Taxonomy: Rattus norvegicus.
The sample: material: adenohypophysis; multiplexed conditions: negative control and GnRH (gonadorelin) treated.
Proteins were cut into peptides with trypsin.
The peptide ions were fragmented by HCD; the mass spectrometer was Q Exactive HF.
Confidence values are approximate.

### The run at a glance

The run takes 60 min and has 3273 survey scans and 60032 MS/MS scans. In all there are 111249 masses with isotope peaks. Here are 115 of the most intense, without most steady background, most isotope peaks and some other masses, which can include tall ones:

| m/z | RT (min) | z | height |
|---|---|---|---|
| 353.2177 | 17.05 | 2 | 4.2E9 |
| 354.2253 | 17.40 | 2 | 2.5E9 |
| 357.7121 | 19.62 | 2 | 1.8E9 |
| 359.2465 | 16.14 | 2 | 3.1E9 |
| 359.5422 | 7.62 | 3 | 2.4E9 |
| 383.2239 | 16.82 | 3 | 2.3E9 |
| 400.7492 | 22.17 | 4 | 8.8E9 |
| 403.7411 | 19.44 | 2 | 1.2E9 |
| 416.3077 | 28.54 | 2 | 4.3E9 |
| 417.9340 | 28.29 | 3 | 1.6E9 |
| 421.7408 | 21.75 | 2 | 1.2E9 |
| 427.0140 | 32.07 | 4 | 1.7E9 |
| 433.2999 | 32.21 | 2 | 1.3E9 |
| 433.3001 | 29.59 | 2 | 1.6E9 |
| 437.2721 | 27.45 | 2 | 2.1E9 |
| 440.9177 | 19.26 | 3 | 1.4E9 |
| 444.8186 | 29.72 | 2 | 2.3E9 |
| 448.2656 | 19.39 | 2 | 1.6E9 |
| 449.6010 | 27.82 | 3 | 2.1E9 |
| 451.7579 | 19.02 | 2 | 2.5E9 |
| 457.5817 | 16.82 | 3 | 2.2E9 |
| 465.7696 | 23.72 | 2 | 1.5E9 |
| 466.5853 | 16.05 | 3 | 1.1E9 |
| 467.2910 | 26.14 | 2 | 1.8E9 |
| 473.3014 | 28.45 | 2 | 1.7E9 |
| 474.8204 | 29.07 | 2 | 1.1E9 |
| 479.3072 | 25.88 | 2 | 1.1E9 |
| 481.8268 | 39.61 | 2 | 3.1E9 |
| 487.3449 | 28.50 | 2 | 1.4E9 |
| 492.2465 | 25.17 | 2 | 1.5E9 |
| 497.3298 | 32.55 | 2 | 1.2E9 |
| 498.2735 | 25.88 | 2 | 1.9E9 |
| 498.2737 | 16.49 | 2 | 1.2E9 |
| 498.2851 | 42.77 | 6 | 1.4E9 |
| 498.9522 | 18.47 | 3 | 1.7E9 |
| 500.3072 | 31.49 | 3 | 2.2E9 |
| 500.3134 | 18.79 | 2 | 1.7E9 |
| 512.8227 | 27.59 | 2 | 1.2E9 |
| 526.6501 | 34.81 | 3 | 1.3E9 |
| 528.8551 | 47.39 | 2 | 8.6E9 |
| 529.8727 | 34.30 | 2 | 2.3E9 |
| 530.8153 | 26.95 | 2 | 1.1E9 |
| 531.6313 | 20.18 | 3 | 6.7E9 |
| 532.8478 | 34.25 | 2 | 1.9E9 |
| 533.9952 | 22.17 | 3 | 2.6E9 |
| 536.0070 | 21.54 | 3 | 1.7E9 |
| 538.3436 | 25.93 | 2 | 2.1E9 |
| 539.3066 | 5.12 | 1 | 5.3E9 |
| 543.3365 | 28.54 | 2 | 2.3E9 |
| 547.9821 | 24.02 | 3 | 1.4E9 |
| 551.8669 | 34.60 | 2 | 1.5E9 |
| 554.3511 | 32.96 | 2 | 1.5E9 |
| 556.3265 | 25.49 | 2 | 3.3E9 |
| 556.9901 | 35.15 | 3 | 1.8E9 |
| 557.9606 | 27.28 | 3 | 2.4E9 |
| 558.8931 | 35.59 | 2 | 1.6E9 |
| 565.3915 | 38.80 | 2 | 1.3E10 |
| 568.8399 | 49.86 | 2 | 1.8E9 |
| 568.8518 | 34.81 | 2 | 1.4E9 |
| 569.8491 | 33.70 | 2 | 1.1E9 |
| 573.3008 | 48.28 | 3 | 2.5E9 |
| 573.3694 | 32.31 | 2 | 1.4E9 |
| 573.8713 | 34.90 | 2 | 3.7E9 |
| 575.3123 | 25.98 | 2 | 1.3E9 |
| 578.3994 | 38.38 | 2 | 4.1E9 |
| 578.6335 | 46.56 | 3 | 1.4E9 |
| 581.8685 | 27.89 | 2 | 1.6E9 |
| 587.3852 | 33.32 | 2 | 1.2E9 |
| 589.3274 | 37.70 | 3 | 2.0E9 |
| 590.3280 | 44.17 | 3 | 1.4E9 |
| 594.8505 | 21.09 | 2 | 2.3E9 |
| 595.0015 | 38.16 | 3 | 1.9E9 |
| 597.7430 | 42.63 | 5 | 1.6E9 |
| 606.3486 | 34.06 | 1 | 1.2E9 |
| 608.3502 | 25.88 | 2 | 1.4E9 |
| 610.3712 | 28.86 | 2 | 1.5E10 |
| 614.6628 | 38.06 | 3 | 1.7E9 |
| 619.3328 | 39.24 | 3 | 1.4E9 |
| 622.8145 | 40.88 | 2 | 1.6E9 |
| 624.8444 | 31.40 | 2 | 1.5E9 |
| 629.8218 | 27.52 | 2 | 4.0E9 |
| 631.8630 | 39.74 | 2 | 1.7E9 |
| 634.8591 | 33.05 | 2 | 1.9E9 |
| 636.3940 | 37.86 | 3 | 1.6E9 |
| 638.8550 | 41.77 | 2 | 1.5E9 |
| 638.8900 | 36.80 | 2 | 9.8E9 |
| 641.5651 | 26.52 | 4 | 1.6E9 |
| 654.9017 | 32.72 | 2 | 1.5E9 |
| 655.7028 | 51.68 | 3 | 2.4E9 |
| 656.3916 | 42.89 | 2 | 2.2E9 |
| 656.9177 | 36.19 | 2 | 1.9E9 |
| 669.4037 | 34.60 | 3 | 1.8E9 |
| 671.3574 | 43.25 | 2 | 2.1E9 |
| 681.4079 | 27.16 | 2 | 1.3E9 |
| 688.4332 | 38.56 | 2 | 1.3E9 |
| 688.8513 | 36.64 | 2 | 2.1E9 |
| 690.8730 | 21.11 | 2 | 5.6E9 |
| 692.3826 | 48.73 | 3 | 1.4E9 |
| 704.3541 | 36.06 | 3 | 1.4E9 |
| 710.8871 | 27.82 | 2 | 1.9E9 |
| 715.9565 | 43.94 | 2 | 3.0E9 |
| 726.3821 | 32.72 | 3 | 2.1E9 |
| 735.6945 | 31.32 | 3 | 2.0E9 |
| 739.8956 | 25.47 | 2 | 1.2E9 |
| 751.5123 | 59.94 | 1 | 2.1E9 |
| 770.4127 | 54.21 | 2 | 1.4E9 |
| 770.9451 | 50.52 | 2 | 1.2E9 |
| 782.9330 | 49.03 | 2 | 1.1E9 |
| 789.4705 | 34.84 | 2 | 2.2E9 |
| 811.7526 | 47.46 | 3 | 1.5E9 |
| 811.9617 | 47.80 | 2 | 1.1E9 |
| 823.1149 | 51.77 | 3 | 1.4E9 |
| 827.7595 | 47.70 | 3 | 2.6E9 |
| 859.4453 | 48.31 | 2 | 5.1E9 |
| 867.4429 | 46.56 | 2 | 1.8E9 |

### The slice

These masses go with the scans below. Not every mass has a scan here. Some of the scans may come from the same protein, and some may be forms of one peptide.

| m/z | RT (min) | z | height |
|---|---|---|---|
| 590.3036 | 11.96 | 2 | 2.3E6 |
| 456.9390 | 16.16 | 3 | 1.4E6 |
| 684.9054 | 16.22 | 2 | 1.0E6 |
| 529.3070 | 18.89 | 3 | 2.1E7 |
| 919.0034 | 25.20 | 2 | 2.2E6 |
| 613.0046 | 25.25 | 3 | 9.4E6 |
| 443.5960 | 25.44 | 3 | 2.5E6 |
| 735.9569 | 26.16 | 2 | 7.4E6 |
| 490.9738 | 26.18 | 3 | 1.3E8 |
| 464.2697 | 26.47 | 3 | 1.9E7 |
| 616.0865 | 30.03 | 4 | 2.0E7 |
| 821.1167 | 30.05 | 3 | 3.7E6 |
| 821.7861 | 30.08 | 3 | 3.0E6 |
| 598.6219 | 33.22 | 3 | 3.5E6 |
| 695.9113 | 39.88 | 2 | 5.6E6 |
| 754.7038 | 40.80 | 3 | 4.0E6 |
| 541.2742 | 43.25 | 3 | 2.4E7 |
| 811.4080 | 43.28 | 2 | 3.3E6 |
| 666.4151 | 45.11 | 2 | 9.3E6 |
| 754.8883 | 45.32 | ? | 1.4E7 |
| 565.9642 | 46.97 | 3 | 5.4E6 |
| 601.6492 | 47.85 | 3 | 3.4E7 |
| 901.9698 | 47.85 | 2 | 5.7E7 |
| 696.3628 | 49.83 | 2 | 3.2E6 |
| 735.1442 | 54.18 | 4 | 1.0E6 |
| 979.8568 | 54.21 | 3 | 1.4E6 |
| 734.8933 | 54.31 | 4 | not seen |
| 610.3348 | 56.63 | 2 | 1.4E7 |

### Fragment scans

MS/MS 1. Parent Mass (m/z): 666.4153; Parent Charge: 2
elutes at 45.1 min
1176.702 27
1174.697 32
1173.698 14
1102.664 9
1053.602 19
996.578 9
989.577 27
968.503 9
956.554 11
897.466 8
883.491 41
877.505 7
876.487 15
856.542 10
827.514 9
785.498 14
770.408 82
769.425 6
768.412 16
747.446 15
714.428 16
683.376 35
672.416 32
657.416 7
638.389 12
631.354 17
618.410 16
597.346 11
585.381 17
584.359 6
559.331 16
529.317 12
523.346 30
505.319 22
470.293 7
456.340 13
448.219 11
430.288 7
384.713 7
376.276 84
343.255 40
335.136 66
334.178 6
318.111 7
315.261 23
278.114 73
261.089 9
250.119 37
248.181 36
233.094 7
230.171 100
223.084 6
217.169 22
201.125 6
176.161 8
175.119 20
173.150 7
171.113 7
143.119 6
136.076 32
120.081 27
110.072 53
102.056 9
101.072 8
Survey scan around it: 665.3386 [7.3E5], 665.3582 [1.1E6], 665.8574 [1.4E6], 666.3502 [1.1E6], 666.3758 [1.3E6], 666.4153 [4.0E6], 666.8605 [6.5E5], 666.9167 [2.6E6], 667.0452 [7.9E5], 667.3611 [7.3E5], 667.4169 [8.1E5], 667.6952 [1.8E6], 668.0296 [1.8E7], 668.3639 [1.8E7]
Peaks accounted for:
mz,ion
376.276,y1 +K(+229.16)
505.319,y2 +E
618.410,y3 +I
747.446,y4 +E
876.487,y5 +E
989.577,y6 +L
343.255,b1 +(+229.16)-L
456.340,b2 +L
585.381,b3 +E
714.428,b4 +E
827.514,b5 +I
956.554,b6 +E
315.261,a1
657.416,precursor-H2O^2
102.056,immonium E
230.171,tag ion
Interpretation: (+229.16)-LLEEIEK(+229.16) - 35%; alternatively (+229.16)-ILEEIEK(+229.16) - 20%; alternatively (+229.16)-ILEELEK(+229.16) - 20%; alternatively (+229.16)-LLEELEK(+229.16) - 20%
Protein: NEDD4-binding protein 1 (N4bp1, D3ZT79) (or a close relative)

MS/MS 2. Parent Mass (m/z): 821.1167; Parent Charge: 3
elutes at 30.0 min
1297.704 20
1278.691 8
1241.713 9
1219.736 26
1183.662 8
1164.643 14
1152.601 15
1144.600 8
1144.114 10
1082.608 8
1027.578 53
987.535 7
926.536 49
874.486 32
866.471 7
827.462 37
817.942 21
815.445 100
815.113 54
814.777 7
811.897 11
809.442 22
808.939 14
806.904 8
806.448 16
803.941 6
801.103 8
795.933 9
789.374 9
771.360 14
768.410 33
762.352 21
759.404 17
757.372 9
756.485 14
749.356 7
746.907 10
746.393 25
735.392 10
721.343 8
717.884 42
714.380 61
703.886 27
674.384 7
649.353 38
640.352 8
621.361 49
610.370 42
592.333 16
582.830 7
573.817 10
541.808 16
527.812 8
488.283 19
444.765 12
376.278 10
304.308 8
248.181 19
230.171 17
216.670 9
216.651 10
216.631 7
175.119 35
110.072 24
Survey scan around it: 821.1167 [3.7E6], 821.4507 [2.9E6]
Peaks accounted for:
mz,ion
175.119,y1 +R
488.283,y4 +ALE
714.380,y6 +PE
827.462,y7 +L
926.536,y8 +V
1027.578,y9 +T
1164.643,y10 +H
582.830,y10^2
1278.691,y11 +N
1082.608,b5
541.808,b5^2
1183.662,b6 +T
592.333,b6^2
1297.704,b7 +N
649.353,b7^2
717.884,b8^2 +H
768.410,b9^2 +T
817.942,b10^2 +V
874.486,b11^2 +L
987.535,b13^2 +PE
1144.114,b16^2 +ALE
573.817,y10-H2O^2
640.352,b7-H2O^2
759.404,b9-H2O^2
808.939,b10-H2O^2
815.113,precursor-H2O^3
815.445,precursor-NH3^3
110.072,immonium H
230.171,tag ion
809.442,b10-H2O^2 13C
Interpretation: (+229.16)-K(+229.16)TC(+57.02)AYTNHTVLPEALER - 99%
Protein: Glycogen phosphorylase, brain form (Pygb, P53534) (or a close relative)

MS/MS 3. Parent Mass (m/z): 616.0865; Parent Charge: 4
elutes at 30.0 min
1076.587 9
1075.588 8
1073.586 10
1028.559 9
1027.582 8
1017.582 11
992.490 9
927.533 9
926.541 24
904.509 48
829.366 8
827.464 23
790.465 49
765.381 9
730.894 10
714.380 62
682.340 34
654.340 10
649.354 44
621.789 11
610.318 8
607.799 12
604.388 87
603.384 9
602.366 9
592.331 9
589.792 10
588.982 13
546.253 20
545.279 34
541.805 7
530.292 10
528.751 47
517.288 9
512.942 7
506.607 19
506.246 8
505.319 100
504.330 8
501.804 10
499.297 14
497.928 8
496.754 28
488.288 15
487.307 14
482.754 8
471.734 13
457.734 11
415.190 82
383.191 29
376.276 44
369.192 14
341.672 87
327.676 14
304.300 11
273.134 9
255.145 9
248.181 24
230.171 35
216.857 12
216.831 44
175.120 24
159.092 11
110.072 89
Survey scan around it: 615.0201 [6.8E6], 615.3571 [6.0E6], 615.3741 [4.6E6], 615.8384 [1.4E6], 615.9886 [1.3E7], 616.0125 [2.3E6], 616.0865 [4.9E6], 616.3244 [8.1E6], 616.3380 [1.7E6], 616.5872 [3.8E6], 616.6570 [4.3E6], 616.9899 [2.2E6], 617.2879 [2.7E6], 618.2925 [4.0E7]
The same neutral mass as scan 2, at another charge and at about the same time. Shared peaks include scan 2's b6^2, b7^2, y1, y4, y6, y7, y8 and y9.
Peaks accounted for:
mz,ion
175.120,y1 +R
488.288,y4 +ALE
714.380,y6 +PE
827.464,y7 +L
926.541,y8 +V
1027.582,y9 +T
541.805,b5^2
592.331,b6^2 +T
649.354,b7^2 +N
110.072,immonium H
230.171,tag ion
Interpretation: (+229.16)-K(+229.16)TC(+57.02)AYTNHTVLPEALER - 99%
Protein: Glycogen phosphorylase, brain form (Pygb, P53534) (or a close relative)

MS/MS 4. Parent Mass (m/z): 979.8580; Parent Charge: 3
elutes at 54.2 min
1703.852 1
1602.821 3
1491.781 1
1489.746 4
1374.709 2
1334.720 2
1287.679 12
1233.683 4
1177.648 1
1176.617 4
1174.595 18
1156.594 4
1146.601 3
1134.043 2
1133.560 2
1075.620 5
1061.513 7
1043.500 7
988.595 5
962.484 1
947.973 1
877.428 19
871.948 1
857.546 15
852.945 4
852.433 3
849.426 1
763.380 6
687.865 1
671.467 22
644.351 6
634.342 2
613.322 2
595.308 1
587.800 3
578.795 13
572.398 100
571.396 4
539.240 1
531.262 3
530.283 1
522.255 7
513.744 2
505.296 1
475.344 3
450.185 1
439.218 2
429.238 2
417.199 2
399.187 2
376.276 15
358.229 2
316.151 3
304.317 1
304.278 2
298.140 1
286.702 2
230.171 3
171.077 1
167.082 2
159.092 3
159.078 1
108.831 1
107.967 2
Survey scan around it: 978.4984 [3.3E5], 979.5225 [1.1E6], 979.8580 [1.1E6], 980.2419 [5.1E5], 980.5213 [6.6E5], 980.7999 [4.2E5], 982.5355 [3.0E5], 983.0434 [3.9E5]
Peaks accounted for:
mz,ion
376.276,y1 +K(+229.16)
475.344,y2 +V
572.398,y3 +P
286.702,y3^2
671.467,y4 +V
857.546,y5 +W
988.595,y6 +M
1075.620,y7 +S
1233.683,y9 +GT
1334.720,y10 +T
358.229,b1 +(+229.16)-Q
505.296,b2 +F
634.342,b3 +E
763.380,b4 +E
877.428,b5 +N
1061.513,b7 +PS
1174.595,b8 +I
1287.679,b9 +I
1374.709,b10 +S
1489.746,b11 +D
1602.821,b12 +L
1703.852,b13 +T
1043.500,b7-H2O
1156.594,b8-H2O
849.426,a5
1146.601,a8
159.078,int(TG)
298.140,int(ISD-H2O)
316.151,int(ISD)
417.199,int(SDLT)
429.238,int(IISD)
613.322,int(PSIISD)
159.092,immonium W
230.171,tag ion
Interpretation: (+229.16)-QFEENPSIISDLTGTSMWVPVK(+229.16) via the M+1 peak - 99%
Protein: GPI inositol-deacylase (Pgap1, Q765A7)

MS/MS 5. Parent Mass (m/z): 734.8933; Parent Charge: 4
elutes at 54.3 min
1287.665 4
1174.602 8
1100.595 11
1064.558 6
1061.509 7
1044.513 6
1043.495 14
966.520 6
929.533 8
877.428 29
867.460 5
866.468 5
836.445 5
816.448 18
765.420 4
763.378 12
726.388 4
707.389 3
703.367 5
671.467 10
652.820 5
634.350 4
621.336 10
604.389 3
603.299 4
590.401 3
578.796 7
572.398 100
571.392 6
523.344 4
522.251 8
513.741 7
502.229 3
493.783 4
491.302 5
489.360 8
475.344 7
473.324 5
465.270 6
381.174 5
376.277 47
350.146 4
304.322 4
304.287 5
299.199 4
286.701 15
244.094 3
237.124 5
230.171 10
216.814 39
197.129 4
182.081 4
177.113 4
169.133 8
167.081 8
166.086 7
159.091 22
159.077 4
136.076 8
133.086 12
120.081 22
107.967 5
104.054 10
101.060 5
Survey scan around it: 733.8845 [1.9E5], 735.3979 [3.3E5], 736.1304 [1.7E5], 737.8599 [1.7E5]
Peaks accounted for:
mz,ion
376.277,y1 +K(+229.16)
475.344,y2 +V
572.398,y3 +P
286.701,y3^2
671.467,y4 +V
634.350,b3 +(+229.16)-QFE
763.378,b4 +E
877.428,b5 +N
1061.509,b7 +PS
1174.602,b8 +I
1287.665,b9 +I
816.448,y13-H2O^2
929.533,y15-H2O^2
1043.495,b7-H2O
159.077,int(TG)
169.133,int(VP-CO)
197.129,int(VP)
244.094,int(EN)
104.054,immonium M
120.081,immonium F
159.091,immonium W
230.171,tag ion
Interpretation: (+229.16)-QFEENPSIISDLTGTSMWVPVK(+229.16) - 90%
Protein: GPI inositol-deacylase (Pgap1, Q765A7)

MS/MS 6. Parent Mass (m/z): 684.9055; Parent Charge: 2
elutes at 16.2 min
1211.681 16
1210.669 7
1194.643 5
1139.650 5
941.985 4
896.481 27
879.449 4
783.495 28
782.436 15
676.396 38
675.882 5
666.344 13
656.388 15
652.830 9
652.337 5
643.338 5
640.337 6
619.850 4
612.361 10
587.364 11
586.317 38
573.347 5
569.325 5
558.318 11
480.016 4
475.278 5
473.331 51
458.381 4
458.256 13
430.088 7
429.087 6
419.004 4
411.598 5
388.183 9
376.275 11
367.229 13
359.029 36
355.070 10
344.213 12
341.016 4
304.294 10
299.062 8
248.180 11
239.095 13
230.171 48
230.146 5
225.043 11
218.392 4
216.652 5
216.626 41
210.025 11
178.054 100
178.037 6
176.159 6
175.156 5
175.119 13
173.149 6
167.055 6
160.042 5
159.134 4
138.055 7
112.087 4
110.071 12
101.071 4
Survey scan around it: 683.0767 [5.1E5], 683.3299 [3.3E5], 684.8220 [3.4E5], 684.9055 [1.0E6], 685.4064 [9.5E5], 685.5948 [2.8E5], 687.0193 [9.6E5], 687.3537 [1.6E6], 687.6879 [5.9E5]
Peaks accounted for:
mz,ion
376.275,y1 +K(+229.16)
473.331,y2 +P
587.364,y3 +N
783.495,y5 +PV
344.213,b1 +(+229.16)-N
458.256,b2 +N
586.317,b3 +Q
782.436,b5 +PV
896.481,b6 +N
666.344,b4-NH3
879.449,b6-NH3
558.318,a3
676.396,precursor-NH3^2
101.071,immonium Q
230.171,tag ion
Interpretation: (+229.16)-NNQPVNPK(+229.16) - 99%
Protein: GPI inositol-deacylase (Pgap1, Q765A7)

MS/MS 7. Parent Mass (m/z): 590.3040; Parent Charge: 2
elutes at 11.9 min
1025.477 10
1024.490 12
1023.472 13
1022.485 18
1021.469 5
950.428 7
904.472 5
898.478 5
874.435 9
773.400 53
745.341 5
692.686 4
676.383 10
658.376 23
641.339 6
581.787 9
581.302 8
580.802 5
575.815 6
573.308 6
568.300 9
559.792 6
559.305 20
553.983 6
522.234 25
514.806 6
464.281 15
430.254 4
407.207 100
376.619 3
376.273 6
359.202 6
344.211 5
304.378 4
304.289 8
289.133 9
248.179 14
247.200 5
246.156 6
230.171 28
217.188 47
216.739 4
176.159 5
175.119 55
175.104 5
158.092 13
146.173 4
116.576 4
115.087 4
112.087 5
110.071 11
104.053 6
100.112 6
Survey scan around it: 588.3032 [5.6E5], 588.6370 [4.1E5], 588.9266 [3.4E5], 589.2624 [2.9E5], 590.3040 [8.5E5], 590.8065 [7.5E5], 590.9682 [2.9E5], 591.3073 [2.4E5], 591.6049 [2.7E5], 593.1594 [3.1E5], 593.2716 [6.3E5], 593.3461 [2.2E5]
Peaks accounted for:
mz,ion
175.119,y1 +R
407.207,y3 +TM
522.234,y4 +N(+0.98)
344.211,b1 +(+229.16)-N
559.305,b3 +NT
658.376,b4 +V
773.400,b5 +N(+0.98)
158.092,y1-NH3
289.133,y2-NH3
641.339,b4-NH3
581.302,precursor-H2O^2
581.787,precursor-NH3^2
104.053,immonium M
112.087,immonium R-NH3
230.171,tag ion
Interpretation: (+229.16)-NNTVN(+0.98)TMR - 99%
Protein: Glycogen phosphorylase, brain form (Pygb, P53534) (or a close relative)

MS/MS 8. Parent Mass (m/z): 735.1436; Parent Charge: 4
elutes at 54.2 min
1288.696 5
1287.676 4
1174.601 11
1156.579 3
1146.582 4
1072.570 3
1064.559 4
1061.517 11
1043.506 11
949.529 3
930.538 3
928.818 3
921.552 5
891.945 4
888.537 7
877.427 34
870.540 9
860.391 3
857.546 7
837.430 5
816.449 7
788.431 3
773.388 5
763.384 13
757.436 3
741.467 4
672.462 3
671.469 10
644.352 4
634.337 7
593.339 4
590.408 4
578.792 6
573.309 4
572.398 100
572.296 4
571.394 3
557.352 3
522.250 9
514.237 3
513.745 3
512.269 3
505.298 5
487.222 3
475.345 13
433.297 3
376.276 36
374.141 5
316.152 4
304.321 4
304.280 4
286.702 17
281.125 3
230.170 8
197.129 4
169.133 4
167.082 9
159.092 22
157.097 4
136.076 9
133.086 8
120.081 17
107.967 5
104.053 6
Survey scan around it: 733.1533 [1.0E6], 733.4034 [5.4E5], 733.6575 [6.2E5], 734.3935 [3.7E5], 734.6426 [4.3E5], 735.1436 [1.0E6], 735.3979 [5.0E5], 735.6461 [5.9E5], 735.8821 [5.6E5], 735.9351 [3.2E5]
Peaks accounted for:
mz,ion
376.276,y1 +K(+229.16)
475.345,y2 +V
572.398,y3 +P
286.702,y3^2
671.469,y4 +V
857.546,y5 +W
505.298,b2 +(+229.16)-QF
634.337,b3 +E
763.384,b4 +E
877.427,b5 +N
1061.517,b7 +PS
1174.601,b8 +I
1287.676,b9 +I
1043.506,b7-H2O
1156.579,b8-H2O
169.133,int(VP-CO)
197.129,int(VP)
316.152,int(ISD)
104.053,immonium M
120.081,immonium F
159.092,immonium W
230.170,tag ion
Interpretation: (+229.16)-QFEENPSIISDLTGTSMWVPVK(+229.16) via the M+1 peak - 99%
Protein: GPI inositol-deacylase (Pgap1, Q765A7)

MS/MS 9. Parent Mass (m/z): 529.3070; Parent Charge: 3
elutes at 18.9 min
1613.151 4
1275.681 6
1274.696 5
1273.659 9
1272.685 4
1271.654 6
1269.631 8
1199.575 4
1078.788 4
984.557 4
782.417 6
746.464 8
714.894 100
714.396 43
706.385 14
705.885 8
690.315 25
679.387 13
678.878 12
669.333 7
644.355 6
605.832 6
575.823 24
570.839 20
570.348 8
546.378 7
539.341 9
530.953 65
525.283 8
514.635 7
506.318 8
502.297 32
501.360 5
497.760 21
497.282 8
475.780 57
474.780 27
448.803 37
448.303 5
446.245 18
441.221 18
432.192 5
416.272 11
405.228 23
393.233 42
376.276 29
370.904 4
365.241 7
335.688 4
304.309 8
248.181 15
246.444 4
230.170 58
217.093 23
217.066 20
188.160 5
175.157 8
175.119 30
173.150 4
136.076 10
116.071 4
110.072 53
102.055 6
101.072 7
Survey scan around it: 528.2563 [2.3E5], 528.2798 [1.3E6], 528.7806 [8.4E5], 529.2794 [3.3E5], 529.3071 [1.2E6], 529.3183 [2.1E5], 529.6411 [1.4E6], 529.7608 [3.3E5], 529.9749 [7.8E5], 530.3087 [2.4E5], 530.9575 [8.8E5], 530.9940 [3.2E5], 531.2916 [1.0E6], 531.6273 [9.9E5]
Peaks accounted for:
mz,ion
376.276,y1 +K(+229.16)
539.341,y2 +Y
448.803,y3^2 +K(+229.16)
506.318,y4^2 +D
570.839,y5^2 +E
446.245,b2 +(+229.16)-TD
690.315,b4 +ED
605.832,b6^2 +K(+229.16)Y
102.055,immonium E
136.076,immonium Y
230.170,tag ion
Interpretation: (+229.16)-TDEDK(+229.16)YK(+229.16) - 99%
Protein: Neurolysin, mitochondrial (Nln, P42676)

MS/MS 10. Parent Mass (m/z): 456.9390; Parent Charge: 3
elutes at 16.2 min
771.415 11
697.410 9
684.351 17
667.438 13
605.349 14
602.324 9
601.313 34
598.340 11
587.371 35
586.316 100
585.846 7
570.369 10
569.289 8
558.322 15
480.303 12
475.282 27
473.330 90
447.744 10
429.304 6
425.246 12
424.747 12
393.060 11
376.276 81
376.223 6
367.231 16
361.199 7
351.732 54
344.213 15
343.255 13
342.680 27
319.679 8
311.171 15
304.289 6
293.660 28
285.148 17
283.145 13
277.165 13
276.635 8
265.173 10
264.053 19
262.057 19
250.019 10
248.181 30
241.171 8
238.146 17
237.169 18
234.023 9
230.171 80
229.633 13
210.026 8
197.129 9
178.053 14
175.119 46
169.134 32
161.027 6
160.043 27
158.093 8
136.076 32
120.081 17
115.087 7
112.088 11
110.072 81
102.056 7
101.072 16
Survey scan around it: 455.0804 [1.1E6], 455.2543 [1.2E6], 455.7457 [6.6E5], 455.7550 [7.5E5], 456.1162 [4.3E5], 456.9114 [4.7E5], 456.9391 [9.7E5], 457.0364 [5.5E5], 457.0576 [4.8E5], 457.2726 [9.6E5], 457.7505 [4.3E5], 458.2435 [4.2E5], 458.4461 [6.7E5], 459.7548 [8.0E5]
The same neutral mass as scan 6, at another charge and at about the same time. Shared peaks include scan 6's b1, b3, y1, y2 and y3.
Peaks accounted for:
mz,ion
376.276,y1 +K(+229.16)
473.330,y2 +P
237.169,y2^2
587.371,y3 +N
344.213,b1 +(+229.16)-N
586.316,b3 +NQ
569.289,b3-NH3
558.322,a3
311.171,int(PVN)
101.072,immonium Q
230.171,tag ion
Interpretation: (+229.16)-NNQPVNPK(+229.16) - 99%
Protein: GPI inositol-deacylase (Pgap1, Q765A7)

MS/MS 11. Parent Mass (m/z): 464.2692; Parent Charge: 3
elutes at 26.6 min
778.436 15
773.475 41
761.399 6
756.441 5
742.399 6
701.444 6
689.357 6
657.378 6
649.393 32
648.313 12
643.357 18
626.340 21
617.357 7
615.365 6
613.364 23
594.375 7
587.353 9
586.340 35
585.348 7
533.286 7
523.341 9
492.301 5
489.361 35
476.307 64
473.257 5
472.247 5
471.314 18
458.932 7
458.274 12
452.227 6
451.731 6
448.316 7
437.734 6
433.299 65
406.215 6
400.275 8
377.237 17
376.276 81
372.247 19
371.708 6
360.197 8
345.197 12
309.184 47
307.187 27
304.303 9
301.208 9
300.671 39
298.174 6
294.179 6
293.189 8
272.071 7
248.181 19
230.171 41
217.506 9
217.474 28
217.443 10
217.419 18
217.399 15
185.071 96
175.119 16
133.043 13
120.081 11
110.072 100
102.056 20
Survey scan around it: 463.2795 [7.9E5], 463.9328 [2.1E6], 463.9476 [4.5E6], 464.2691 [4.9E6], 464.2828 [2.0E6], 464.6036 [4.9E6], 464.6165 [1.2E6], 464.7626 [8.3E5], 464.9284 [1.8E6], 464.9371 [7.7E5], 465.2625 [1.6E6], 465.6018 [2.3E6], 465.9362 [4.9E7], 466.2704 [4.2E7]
Peaks accounted for:
mz,ion
376.276,y1 +K(+229.16)
489.361,y2 +I
649.393,y3 +C(+57.02)
778.436,y4 +E
377.237,b1 +(+229.16)-F
476.307,b2 +V
613.364,b3 +H
307.187,b3^2
742.399,b4 +E
371.708,b4^2
451.731,b5^2 +C(+57.02)
761.399,y4-NH3
448.316,a2
458.274,precursor-H2O^3
102.056,immonium E
110.072,immonium H
120.081,immonium F
133.043,immonium C(cam)
230.171,tag ion
Interpretation: (+229.16)-FVHEC(+57.02)IK(+229.16) - 99%
Protein: GPI inositol-deacylase (Pgap1, Q765A7)

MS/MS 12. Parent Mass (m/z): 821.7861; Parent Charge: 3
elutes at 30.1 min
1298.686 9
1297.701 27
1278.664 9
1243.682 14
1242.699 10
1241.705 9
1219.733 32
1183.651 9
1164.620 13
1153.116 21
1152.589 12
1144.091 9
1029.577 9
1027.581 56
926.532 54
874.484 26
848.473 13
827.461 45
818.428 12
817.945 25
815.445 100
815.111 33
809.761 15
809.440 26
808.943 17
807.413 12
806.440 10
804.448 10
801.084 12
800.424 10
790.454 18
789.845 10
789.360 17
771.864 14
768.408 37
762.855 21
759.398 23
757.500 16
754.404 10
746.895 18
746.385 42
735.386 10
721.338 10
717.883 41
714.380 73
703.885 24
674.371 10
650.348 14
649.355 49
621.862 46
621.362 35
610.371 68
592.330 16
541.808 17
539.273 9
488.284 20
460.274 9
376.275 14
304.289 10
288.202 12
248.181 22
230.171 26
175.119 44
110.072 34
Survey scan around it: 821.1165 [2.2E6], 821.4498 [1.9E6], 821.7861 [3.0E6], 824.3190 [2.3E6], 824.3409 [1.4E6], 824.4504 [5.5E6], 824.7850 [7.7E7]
Peaks accounted for:
mz,ion
175.119,y1 +R
488.284,y4 +ALE
714.380,y6 +PE
827.461,y7 +L
926.532,y8 +V
1027.581,y9 +T
807.413,y14^2
460.274,b4^2
541.808,b5^2 +Y
1183.651,b6 +T
592.330,b6^2
1297.701,b7 +N
649.355,b7^2
717.883,b8^2 +H
768.408,b9^2 +T
817.945,b10^2 +V
874.484,b11^2 +L
759.398,b9-H2O^2
808.943,b10-H2O^2
815.111,precursor-H2O^3
815.445,precursor-NH3^3
110.072,immonium H
230.171,tag ion
809.440,b10-H2O^2 13C
Interpretation: (+229.16)-K(+229.16)TC(+57.02)AYTNHTVLPEALER via the M+2 peak - 99%
Protein: Glycogen phosphorylase, brain form (Pygb, P53534) (or a close relative)

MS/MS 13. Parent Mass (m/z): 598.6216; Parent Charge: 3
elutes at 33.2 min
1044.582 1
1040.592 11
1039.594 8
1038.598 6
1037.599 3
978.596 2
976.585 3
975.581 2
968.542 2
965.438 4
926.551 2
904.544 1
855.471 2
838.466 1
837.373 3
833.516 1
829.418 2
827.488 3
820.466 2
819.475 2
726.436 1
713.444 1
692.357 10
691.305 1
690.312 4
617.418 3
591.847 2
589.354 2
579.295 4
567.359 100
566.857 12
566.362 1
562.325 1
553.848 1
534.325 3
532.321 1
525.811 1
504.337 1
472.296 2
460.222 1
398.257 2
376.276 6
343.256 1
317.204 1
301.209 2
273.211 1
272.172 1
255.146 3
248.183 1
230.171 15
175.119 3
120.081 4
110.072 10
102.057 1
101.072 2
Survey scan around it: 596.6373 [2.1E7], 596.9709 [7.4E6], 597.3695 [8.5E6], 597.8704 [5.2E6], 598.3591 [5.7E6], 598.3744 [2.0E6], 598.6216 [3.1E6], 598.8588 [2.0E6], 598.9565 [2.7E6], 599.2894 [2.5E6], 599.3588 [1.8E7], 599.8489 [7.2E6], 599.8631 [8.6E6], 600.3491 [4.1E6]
Peaks accounted for:
mz,ion
175.119,y1 +R
692.357,y5
829.418,y6 +H
460.222,b2 +(+229.16)-DD
690.312,b4 +TE
837.373,b5 +F
965.438,b6 +Q
317.204,a1
101.072,immonium Q
110.072,immonium H
120.081,immonium F
230.171,tag ion
Interpretation: (+229.16)-DDTEFQHPC(+57.02)FLR - 99%
Protein: Heat shock transcription factor 1 (Hsf1, A0A8I5Y5J6)

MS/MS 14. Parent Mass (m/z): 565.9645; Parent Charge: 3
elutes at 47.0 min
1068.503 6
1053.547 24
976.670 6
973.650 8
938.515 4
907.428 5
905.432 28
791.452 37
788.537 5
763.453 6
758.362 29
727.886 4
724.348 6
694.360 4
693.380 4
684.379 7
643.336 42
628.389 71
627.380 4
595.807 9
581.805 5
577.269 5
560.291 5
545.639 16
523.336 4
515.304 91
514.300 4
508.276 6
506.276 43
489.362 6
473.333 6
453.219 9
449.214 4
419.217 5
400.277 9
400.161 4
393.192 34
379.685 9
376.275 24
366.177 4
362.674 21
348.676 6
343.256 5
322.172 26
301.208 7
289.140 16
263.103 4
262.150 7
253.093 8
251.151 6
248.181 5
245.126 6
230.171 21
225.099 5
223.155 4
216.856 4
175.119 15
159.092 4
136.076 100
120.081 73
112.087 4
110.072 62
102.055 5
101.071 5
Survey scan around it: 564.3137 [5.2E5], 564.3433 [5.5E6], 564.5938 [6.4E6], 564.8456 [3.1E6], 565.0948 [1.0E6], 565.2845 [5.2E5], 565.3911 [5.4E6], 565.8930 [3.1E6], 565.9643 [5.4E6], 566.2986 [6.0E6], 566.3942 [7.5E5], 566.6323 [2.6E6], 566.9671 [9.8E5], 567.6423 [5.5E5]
Peaks accounted for:
mz,ion
175.119,y1 +R
262.150,y2 +S
393.192,y3 +M
506.276,y4 +L
643.336,y5 +H
322.172,y5^2
758.362,y6 +D
379.685,y6^2
905.432,y7 +F
453.219,y7^2
1068.503,y8 +Y
301.208,b1 +(+229.16)-A
400.277,b2 +V
515.304,b3 +D
628.389,b4 +L
791.452,b5 +Y
938.515,b6 +F
1053.547,b7 +D
595.807,b8^2 +H
245.126,y2-NH3
763.453,a5
560.291,precursor-NH3^3
223.155,int(HL-CO)
225.099,int(DH-CO)
251.151,int(HL)
253.093,int(DH)
263.103,int(FD)
366.177,int(DHL)
400.161,int(FDH)
110.072,immonium H
112.087,immonium R-NH3
120.081,immonium F
136.076,immonium Y
230.171,tag ion
Interpretation: (+229.16)-AVDLYFDHLMSR - 99%
Protein: Beta-galactosidase (Glb1l2, A0A8I5Y144)

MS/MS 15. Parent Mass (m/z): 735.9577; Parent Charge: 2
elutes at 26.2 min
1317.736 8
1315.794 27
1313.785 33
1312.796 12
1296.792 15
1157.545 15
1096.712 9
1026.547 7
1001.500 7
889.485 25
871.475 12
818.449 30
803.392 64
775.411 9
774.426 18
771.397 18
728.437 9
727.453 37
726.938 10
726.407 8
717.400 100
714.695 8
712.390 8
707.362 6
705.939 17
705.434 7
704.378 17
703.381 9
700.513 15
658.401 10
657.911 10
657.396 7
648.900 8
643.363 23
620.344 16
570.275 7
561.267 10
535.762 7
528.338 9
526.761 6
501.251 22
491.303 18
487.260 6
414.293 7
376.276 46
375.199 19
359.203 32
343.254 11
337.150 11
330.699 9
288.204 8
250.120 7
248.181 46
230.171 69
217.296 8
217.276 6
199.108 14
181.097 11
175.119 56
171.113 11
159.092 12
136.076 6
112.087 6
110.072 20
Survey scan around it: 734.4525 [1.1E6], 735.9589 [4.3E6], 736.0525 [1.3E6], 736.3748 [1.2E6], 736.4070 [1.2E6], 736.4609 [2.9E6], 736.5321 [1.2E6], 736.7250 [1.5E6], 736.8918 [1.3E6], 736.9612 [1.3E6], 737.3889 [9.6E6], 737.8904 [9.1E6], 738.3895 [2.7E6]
Peaks accounted for:
mz,ion
175.119,y1 +R
375.199,y3 +AE
561.267,y5 +GE
771.397,y7 +PL
343.254,b1 +(+229.16)-L
700.513,b2 +K(+229.16)
1096.712,b6
1296.792,b8 +AE
648.900,b8^2
112.087,immonium R-NH3
230.171,tag ion
Interpretation: (+229.16)-LK(+229.16)PLGEAER - 90%
Protein: Neurolysin, mitochondrial (Nln, P42676)

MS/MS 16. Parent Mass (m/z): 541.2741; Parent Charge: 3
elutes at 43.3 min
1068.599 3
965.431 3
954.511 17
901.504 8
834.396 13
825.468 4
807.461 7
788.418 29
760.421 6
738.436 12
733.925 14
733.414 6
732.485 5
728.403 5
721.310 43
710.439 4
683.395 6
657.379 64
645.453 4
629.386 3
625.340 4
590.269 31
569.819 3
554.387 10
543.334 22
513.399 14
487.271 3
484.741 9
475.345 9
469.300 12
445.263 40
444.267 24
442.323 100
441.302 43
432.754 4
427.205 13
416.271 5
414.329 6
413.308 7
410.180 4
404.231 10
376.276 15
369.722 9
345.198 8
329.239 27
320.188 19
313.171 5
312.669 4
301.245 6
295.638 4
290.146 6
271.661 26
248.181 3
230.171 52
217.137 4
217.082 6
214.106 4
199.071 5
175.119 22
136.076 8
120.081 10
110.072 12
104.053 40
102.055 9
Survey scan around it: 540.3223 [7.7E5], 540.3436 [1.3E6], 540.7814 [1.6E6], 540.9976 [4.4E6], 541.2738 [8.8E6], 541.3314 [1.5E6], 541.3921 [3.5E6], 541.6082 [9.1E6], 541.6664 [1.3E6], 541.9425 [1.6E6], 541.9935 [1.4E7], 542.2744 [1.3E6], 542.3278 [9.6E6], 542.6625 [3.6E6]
Peaks accounted for:
mz,ion
175.119,y1 +R
290.146,y2 +D
427.205,y3 +H
214.106,y3^2
590.269,y4 +Y
295.638,y4^2
721.310,y5 +M
834.396,y6 +L
965.431,y7 +M
345.198,b1 +(+229.16)-D
444.267,b2 +V
543.334,b3 +V
657.379,b4 +N
788.418,b5 +M
901.504,b6 +L
410.180,y3-NH3
416.271,a2
629.386,a4
760.421,a5
104.053,immonium M
110.072,immonium H
136.076,immonium Y
230.171,tag ion
Interpretation: (+229.16)-DVVNMLMYHDR - 99%
Protein: Glycogen phosphorylase, brain form (Pygb, P53534)

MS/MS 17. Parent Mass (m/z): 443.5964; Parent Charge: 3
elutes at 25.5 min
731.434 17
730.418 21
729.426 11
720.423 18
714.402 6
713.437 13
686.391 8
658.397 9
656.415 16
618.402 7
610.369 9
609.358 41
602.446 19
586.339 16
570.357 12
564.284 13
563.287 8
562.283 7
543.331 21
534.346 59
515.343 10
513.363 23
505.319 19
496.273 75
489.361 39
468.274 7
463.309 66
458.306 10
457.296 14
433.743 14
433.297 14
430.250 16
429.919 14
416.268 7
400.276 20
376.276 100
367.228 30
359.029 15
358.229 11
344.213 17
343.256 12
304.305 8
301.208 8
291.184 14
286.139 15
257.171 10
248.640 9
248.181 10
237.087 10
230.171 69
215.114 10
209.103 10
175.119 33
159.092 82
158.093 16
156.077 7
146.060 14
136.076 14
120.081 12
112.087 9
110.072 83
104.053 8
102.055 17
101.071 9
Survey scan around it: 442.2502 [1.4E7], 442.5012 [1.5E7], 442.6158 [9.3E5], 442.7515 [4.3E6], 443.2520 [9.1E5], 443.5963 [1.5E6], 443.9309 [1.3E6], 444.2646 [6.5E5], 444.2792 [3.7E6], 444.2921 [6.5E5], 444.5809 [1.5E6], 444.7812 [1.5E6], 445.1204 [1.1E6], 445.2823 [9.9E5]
Peaks accounted for:
mz,ion
376.276,y1 +K(+229.16)
463.309,y2 +S
534.346,y3 +A
720.423,y4 +W
367.228,b1 +(+229.16)-H
496.273,b2 +E
248.640,b2^2
609.358,b3 +I
433.743,b5^2 +WA
468.274,a2
102.055,immonium E
110.072,immonium H
159.092,immonium W
230.171,tag ion
Interpretation: (+229.16)-HEIWASK(+229.16) - 99%
Protein: NEDD4-binding protein 1 (N4bp1, D3ZT79)

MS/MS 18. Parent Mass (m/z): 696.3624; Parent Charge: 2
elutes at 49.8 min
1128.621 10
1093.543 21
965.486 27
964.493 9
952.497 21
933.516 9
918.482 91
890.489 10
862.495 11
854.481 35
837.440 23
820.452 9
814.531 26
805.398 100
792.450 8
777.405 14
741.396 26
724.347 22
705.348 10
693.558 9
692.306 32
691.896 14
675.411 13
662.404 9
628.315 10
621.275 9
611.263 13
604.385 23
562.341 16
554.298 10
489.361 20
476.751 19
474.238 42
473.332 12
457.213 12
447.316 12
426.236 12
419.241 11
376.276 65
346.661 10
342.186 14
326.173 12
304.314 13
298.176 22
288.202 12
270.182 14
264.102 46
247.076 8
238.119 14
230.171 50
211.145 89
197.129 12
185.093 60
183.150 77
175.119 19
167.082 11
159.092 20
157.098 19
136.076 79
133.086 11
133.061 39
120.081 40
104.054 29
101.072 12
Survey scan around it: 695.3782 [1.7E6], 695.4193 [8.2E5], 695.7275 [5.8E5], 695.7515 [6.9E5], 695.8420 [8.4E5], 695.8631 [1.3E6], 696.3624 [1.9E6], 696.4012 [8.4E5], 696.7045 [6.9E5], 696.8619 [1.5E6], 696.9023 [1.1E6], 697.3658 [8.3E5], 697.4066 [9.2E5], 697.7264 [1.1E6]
Peaks accounted for:
mz,ion
133.061,y1 +N
264.102,y2 +M
474.238,y4 +PL
621.275,b3 +(+229.16)-DM(+15.99)E
805.398,b5 +AL
918.482,b6 +L
1128.621,b8 +PL
247.076,y2-NH3
457.213,y4-NH3
628.315,b4-CH4SO
741.396,b5-CH4SO
854.481,b6-CH4SO
777.405,a5
890.489,a6
342.186,int(PLM)
104.054,immonium M
230.171,tag ion
Interpretation: (+229.16)-DM(+15.99)EALLPLMN - 99%
Protein: PAT complex subunit CCDC47 (Ccdc47, Q5U2X6)

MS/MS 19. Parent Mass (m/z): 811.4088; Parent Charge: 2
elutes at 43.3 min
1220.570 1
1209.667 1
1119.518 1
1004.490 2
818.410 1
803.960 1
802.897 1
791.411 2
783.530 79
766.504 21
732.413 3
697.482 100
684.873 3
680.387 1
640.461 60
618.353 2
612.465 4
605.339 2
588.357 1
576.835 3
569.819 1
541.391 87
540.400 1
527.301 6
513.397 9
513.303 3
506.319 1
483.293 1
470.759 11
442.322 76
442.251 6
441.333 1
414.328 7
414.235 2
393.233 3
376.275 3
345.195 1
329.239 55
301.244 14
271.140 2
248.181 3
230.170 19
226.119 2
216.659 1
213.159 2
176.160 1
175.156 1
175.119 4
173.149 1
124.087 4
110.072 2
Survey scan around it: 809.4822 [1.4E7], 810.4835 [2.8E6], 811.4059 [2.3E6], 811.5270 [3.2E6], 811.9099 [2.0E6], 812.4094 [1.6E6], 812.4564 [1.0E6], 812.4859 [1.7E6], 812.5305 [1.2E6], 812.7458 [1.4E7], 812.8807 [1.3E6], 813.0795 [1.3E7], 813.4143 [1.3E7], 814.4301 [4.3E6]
Peaks accounted for:
mz,ion
175.119,y1 +R
345.195,b1 +(+229.16)-D
802.897,precursor-NH3^2
110.072,immonium H
230.170,tag ion
Interpretation: (+229.16)-DVVNMLMYHDR - 60%
Protein: Glycogen phosphorylase, brain form (Pygb, P53534), if the peptide is right

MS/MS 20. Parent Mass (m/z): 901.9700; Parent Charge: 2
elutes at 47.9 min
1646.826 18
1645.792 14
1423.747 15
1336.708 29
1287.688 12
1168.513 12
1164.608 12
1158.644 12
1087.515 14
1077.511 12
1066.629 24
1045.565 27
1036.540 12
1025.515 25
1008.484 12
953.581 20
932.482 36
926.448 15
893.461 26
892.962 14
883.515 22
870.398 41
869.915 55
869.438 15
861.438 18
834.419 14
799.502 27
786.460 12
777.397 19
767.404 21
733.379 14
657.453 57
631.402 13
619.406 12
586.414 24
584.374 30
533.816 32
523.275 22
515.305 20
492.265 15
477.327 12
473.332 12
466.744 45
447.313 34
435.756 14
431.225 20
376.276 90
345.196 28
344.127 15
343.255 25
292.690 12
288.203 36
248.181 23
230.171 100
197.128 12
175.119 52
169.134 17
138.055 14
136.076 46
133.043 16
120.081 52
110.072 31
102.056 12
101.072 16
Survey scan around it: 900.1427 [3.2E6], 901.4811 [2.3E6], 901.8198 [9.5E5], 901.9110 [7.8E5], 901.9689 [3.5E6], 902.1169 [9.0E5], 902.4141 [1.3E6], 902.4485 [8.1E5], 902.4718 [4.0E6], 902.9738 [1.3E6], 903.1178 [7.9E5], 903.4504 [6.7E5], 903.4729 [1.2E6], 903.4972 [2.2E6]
Peaks accounted for:
mz,ion
175.119,y1 +R
288.203,y2 +L
786.460,y7
1036.540,y9 +SY
1164.608,y10 +Q
345.196,b1 +(+229.16)-D
492.265,b2 +F
767.404,b4 +FQ
932.482,y8-NH3
466.744,y8-NH3^2
892.962,precursor-H2O^2
893.461,precursor-NH3^2
101.072,immonium Q
102.056,immonium E
120.081,immonium F
136.076,immonium Y
230.171,tag ion
Interpretation: (+229.16)-DFFQSYGNVVELR - 99%
Protein: Ras GTPase-activating protein-binding protein 1 (G3bp1, D3ZYS7)

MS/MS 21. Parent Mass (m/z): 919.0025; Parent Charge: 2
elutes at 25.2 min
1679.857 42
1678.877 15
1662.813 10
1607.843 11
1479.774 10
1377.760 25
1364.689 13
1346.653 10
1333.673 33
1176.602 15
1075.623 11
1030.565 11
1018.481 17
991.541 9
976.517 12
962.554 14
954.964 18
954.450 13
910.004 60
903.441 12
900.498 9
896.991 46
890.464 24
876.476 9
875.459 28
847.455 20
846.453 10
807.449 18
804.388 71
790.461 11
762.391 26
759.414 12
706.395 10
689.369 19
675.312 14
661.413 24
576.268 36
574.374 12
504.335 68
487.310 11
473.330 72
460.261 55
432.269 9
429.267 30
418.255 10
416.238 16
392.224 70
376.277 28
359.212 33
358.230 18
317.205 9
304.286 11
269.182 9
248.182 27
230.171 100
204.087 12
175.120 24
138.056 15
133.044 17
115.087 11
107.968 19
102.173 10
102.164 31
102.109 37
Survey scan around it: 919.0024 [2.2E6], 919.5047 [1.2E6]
Peaks accounted for:
mz,ion
376.277,y1 +K(+229.16)
473.330,y2 +P
574.374,y3 +T
661.413,y4 +S
790.461,y5 +E
962.554,y7 +TA
1075.623,y8 +L
317.205,b1 +(+229.16)-S
418.255,b2 +T
762.391,b5 +TNE
875.459,b6 +L
976.517,b7 +T
1176.602,b9 +AE
1364.689,b11 +ST
1346.653,b11-H2O
910.004,precursor-H2O^2
230.171,tag ion
Interpretation: (+229.16)-STTNELTAESTPK(+229.16) - 99%
Protein: NEDD4-binding protein 1 (N4bp1, D3ZT79)

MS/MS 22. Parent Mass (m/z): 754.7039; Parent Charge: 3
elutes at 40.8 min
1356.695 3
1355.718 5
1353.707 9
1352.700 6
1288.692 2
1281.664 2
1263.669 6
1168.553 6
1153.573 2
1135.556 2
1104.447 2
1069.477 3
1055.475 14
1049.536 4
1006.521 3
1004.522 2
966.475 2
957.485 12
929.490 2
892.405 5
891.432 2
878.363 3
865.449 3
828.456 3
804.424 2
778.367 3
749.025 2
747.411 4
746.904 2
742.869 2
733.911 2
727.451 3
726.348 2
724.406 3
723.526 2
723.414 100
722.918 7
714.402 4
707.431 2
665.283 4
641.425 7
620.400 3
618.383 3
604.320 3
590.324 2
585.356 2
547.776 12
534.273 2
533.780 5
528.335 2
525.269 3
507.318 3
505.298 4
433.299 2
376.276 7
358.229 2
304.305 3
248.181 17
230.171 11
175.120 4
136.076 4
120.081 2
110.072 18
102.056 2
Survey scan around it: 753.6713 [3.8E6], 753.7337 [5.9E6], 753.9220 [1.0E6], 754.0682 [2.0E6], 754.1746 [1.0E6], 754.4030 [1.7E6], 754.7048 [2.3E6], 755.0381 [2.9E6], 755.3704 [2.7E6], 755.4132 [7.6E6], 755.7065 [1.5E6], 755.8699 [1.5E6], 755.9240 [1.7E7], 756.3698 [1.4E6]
Peaks accounted for:
mz,ion
175.120,y1 +R
665.283,y5
778.367,y6 +L
892.405,y7 +N
1055.475,y8 +Y
1168.553,y9 +I
585.356,b3 +(+229.16)-LNQ
714.402,b4 +E
957.485,b6 +NE
547.776,b7^2 +H
604.320,b8^2 +I
742.869,b10^2 +YN
1352.700,b9-H2O
929.490,a6
749.025,precursor-NH3^3
102.056,immonium E
110.072,immonium H
136.076,immonium Y
230.171,tag ion
1353.707,b9-H2O 13C
Interpretation: (+229.16)-LNQENEHIYNLWC(+57.02)SGR - 99%
Protein: PAT complex subunit CCDC47 (Ccdc47, Q5U2X6)

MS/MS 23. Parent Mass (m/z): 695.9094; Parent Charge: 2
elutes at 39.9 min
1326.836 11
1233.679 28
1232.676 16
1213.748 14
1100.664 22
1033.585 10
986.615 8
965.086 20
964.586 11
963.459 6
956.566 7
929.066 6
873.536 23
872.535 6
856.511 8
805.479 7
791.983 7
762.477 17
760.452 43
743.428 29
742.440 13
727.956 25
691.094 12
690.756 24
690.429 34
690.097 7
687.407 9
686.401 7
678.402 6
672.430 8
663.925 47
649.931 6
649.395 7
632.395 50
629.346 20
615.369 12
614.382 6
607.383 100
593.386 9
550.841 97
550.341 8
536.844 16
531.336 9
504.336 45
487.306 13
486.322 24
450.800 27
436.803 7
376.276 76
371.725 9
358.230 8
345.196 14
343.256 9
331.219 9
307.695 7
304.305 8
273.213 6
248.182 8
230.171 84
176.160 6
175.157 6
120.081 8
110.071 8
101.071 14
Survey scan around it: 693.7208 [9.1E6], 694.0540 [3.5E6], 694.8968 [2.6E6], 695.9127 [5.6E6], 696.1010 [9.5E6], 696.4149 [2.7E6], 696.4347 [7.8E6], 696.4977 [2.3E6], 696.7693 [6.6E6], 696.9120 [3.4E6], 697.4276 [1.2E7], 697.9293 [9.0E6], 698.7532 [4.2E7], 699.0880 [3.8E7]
Peaks accounted for:
mz,ion
376.276,y1 +K(+229.16)
649.395,y3 +SW
762.477,y4 +L
1033.585,y7 +GVD
358.230,b1 +(+229.16)-Q
629.346,b4 +GVD
742.440,b5 +L
486.322,a3
687.407,precursor-NH3^2
101.071,immonium Q
230.171,tag ion
Interpretation: (+229.16)-QGVDLSWK(+229.16) - 90%
Protein: GPI inositol-deacylase (Pgap1, Q765A7)

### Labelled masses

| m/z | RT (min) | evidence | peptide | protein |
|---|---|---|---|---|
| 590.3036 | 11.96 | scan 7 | (+229.16)-NNTVN(+0.98)TMR | Pygb (or a close relative) |
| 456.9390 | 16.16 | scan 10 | (+229.16)-NNQPVNPK(+229.16) | Pgap1 |
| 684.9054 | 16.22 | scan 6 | (+229.16)-NNQPVNPK(+229.16) | Pgap1 |
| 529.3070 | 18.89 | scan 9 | (+229.16)-TDEDK(+229.16)YK(+229.16) | Nln |
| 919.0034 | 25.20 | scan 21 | (+229.16)-STTNELTAESTPK(+229.16) | N4bp1 |
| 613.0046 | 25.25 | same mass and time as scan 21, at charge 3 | (+229.16)-STTNELTAESTPK(+229.16) | N4bp1 |
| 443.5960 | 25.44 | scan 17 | (+229.16)-HEIWASK(+229.16) | N4bp1 |
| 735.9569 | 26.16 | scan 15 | (+229.16)-LK(+229.16)PLGEAER | Nln |
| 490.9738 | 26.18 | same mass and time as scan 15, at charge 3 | (+229.16)-LK(+229.16)PLGEAER | Nln |
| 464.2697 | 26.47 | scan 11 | (+229.16)-FVHEC(+57.02)IK(+229.16) | Pgap1 |
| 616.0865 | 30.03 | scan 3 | (+229.16)-K(+229.16)TC(+57.02)AYTNHTVLPEALER | Pygb (or a close relative) |
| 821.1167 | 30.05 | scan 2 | (+229.16)-K(+229.16)TC(+57.02)AYTNHTVLPEALER | Pygb (or a close relative) |
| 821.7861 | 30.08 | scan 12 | (+229.16)-K(+229.16)TC(+57.02)AYTNHTVLPEALER via the M+2 peak | Pygb (or a close relative) |
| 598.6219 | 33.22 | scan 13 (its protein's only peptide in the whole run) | (+229.16)-DDTEFQHPC(+57.02)FLR | Hsf1 (rests on one peptide) |
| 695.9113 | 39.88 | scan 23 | (+229.16)-QGVDLSWK(+229.16) | Pgap1 |
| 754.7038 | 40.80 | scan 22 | (+229.16)-LNQENEHIYNLWC(+57.02)SGR | Ccdc47 |
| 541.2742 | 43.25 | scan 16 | (+229.16)-DVVNMLMYHDR | Pygb |
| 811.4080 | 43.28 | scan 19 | (+229.16)-DVVNMLMYHDR (uncertain) | Pygb, if the peptide is right |
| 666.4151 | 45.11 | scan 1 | (+229.16)-LLEEIEK(+229.16) (I or L uncertain) | N4bp1 (or a close relative) |
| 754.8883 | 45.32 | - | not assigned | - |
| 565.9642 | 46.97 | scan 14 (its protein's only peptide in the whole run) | (+229.16)-AVDLYFDHLMSR | Glb1l2 (rests on one peptide) |
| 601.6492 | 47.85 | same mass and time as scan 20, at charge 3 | (+229.16)-DFFQSYGNVVELR | G3bp1 |
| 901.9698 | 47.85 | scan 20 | (+229.16)-DFFQSYGNVVELR | G3bp1 |
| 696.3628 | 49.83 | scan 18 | (+229.16)-DM(+15.99)EALLPLMN | Ccdc47 |
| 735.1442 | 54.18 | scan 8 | (+229.16)-QFEENPSIISDLTGTSMWVPVK(+229.16) via the M+1 peak | Pgap1 |
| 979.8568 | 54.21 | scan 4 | (+229.16)-QFEENPSIISDLTGTSMWVPVK(+229.16) via the M+1 peak | Pgap1 |
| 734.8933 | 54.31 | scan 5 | (+229.16)-QFEENPSIISDLTGTSMWVPVK(+229.16) | Pgap1 |
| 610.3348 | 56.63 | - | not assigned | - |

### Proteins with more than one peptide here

- Scans 1, 17 and 21: 3 peptides of NEDD4-binding protein 1 (N4bp1, D3ZT79). These scans cover residues 380-386, 416-428 and 471-477 of its 893 residues. 1 of the peptides could also come from a close relative.
- Scans 2, 3, 7, 12 and 16: 3 peptides of Glycogen phosphorylase, brain form (Pygb, P53534). These scans cover residues 236-243, 371-387 and 761-771 of its 838 residues. 2 of the peptides could also come from a close relative. Scan 19 may belong here too.
- Scans 4, 5, 6, 8, 10, 11 and 23: 4 peptides of GPI inositol-deacylase (Pgap1, Q765A7). These scans cover residues 146-152, 332-353, 409-416 and 775-782 of its 922 residues.
- Scans 9 and 15: 2 peptides of Neurolysin, mitochondrial (Nln, P42676). These scans cover residues 234-240 and 326-334 of its 704 residues.
- Scans 18 and 22: 2 peptides of PAT complex subunit CCDC47 (Ccdc47, Q5U2X6). These scans cover residues 197-212 and 375-384 of its 483 residues.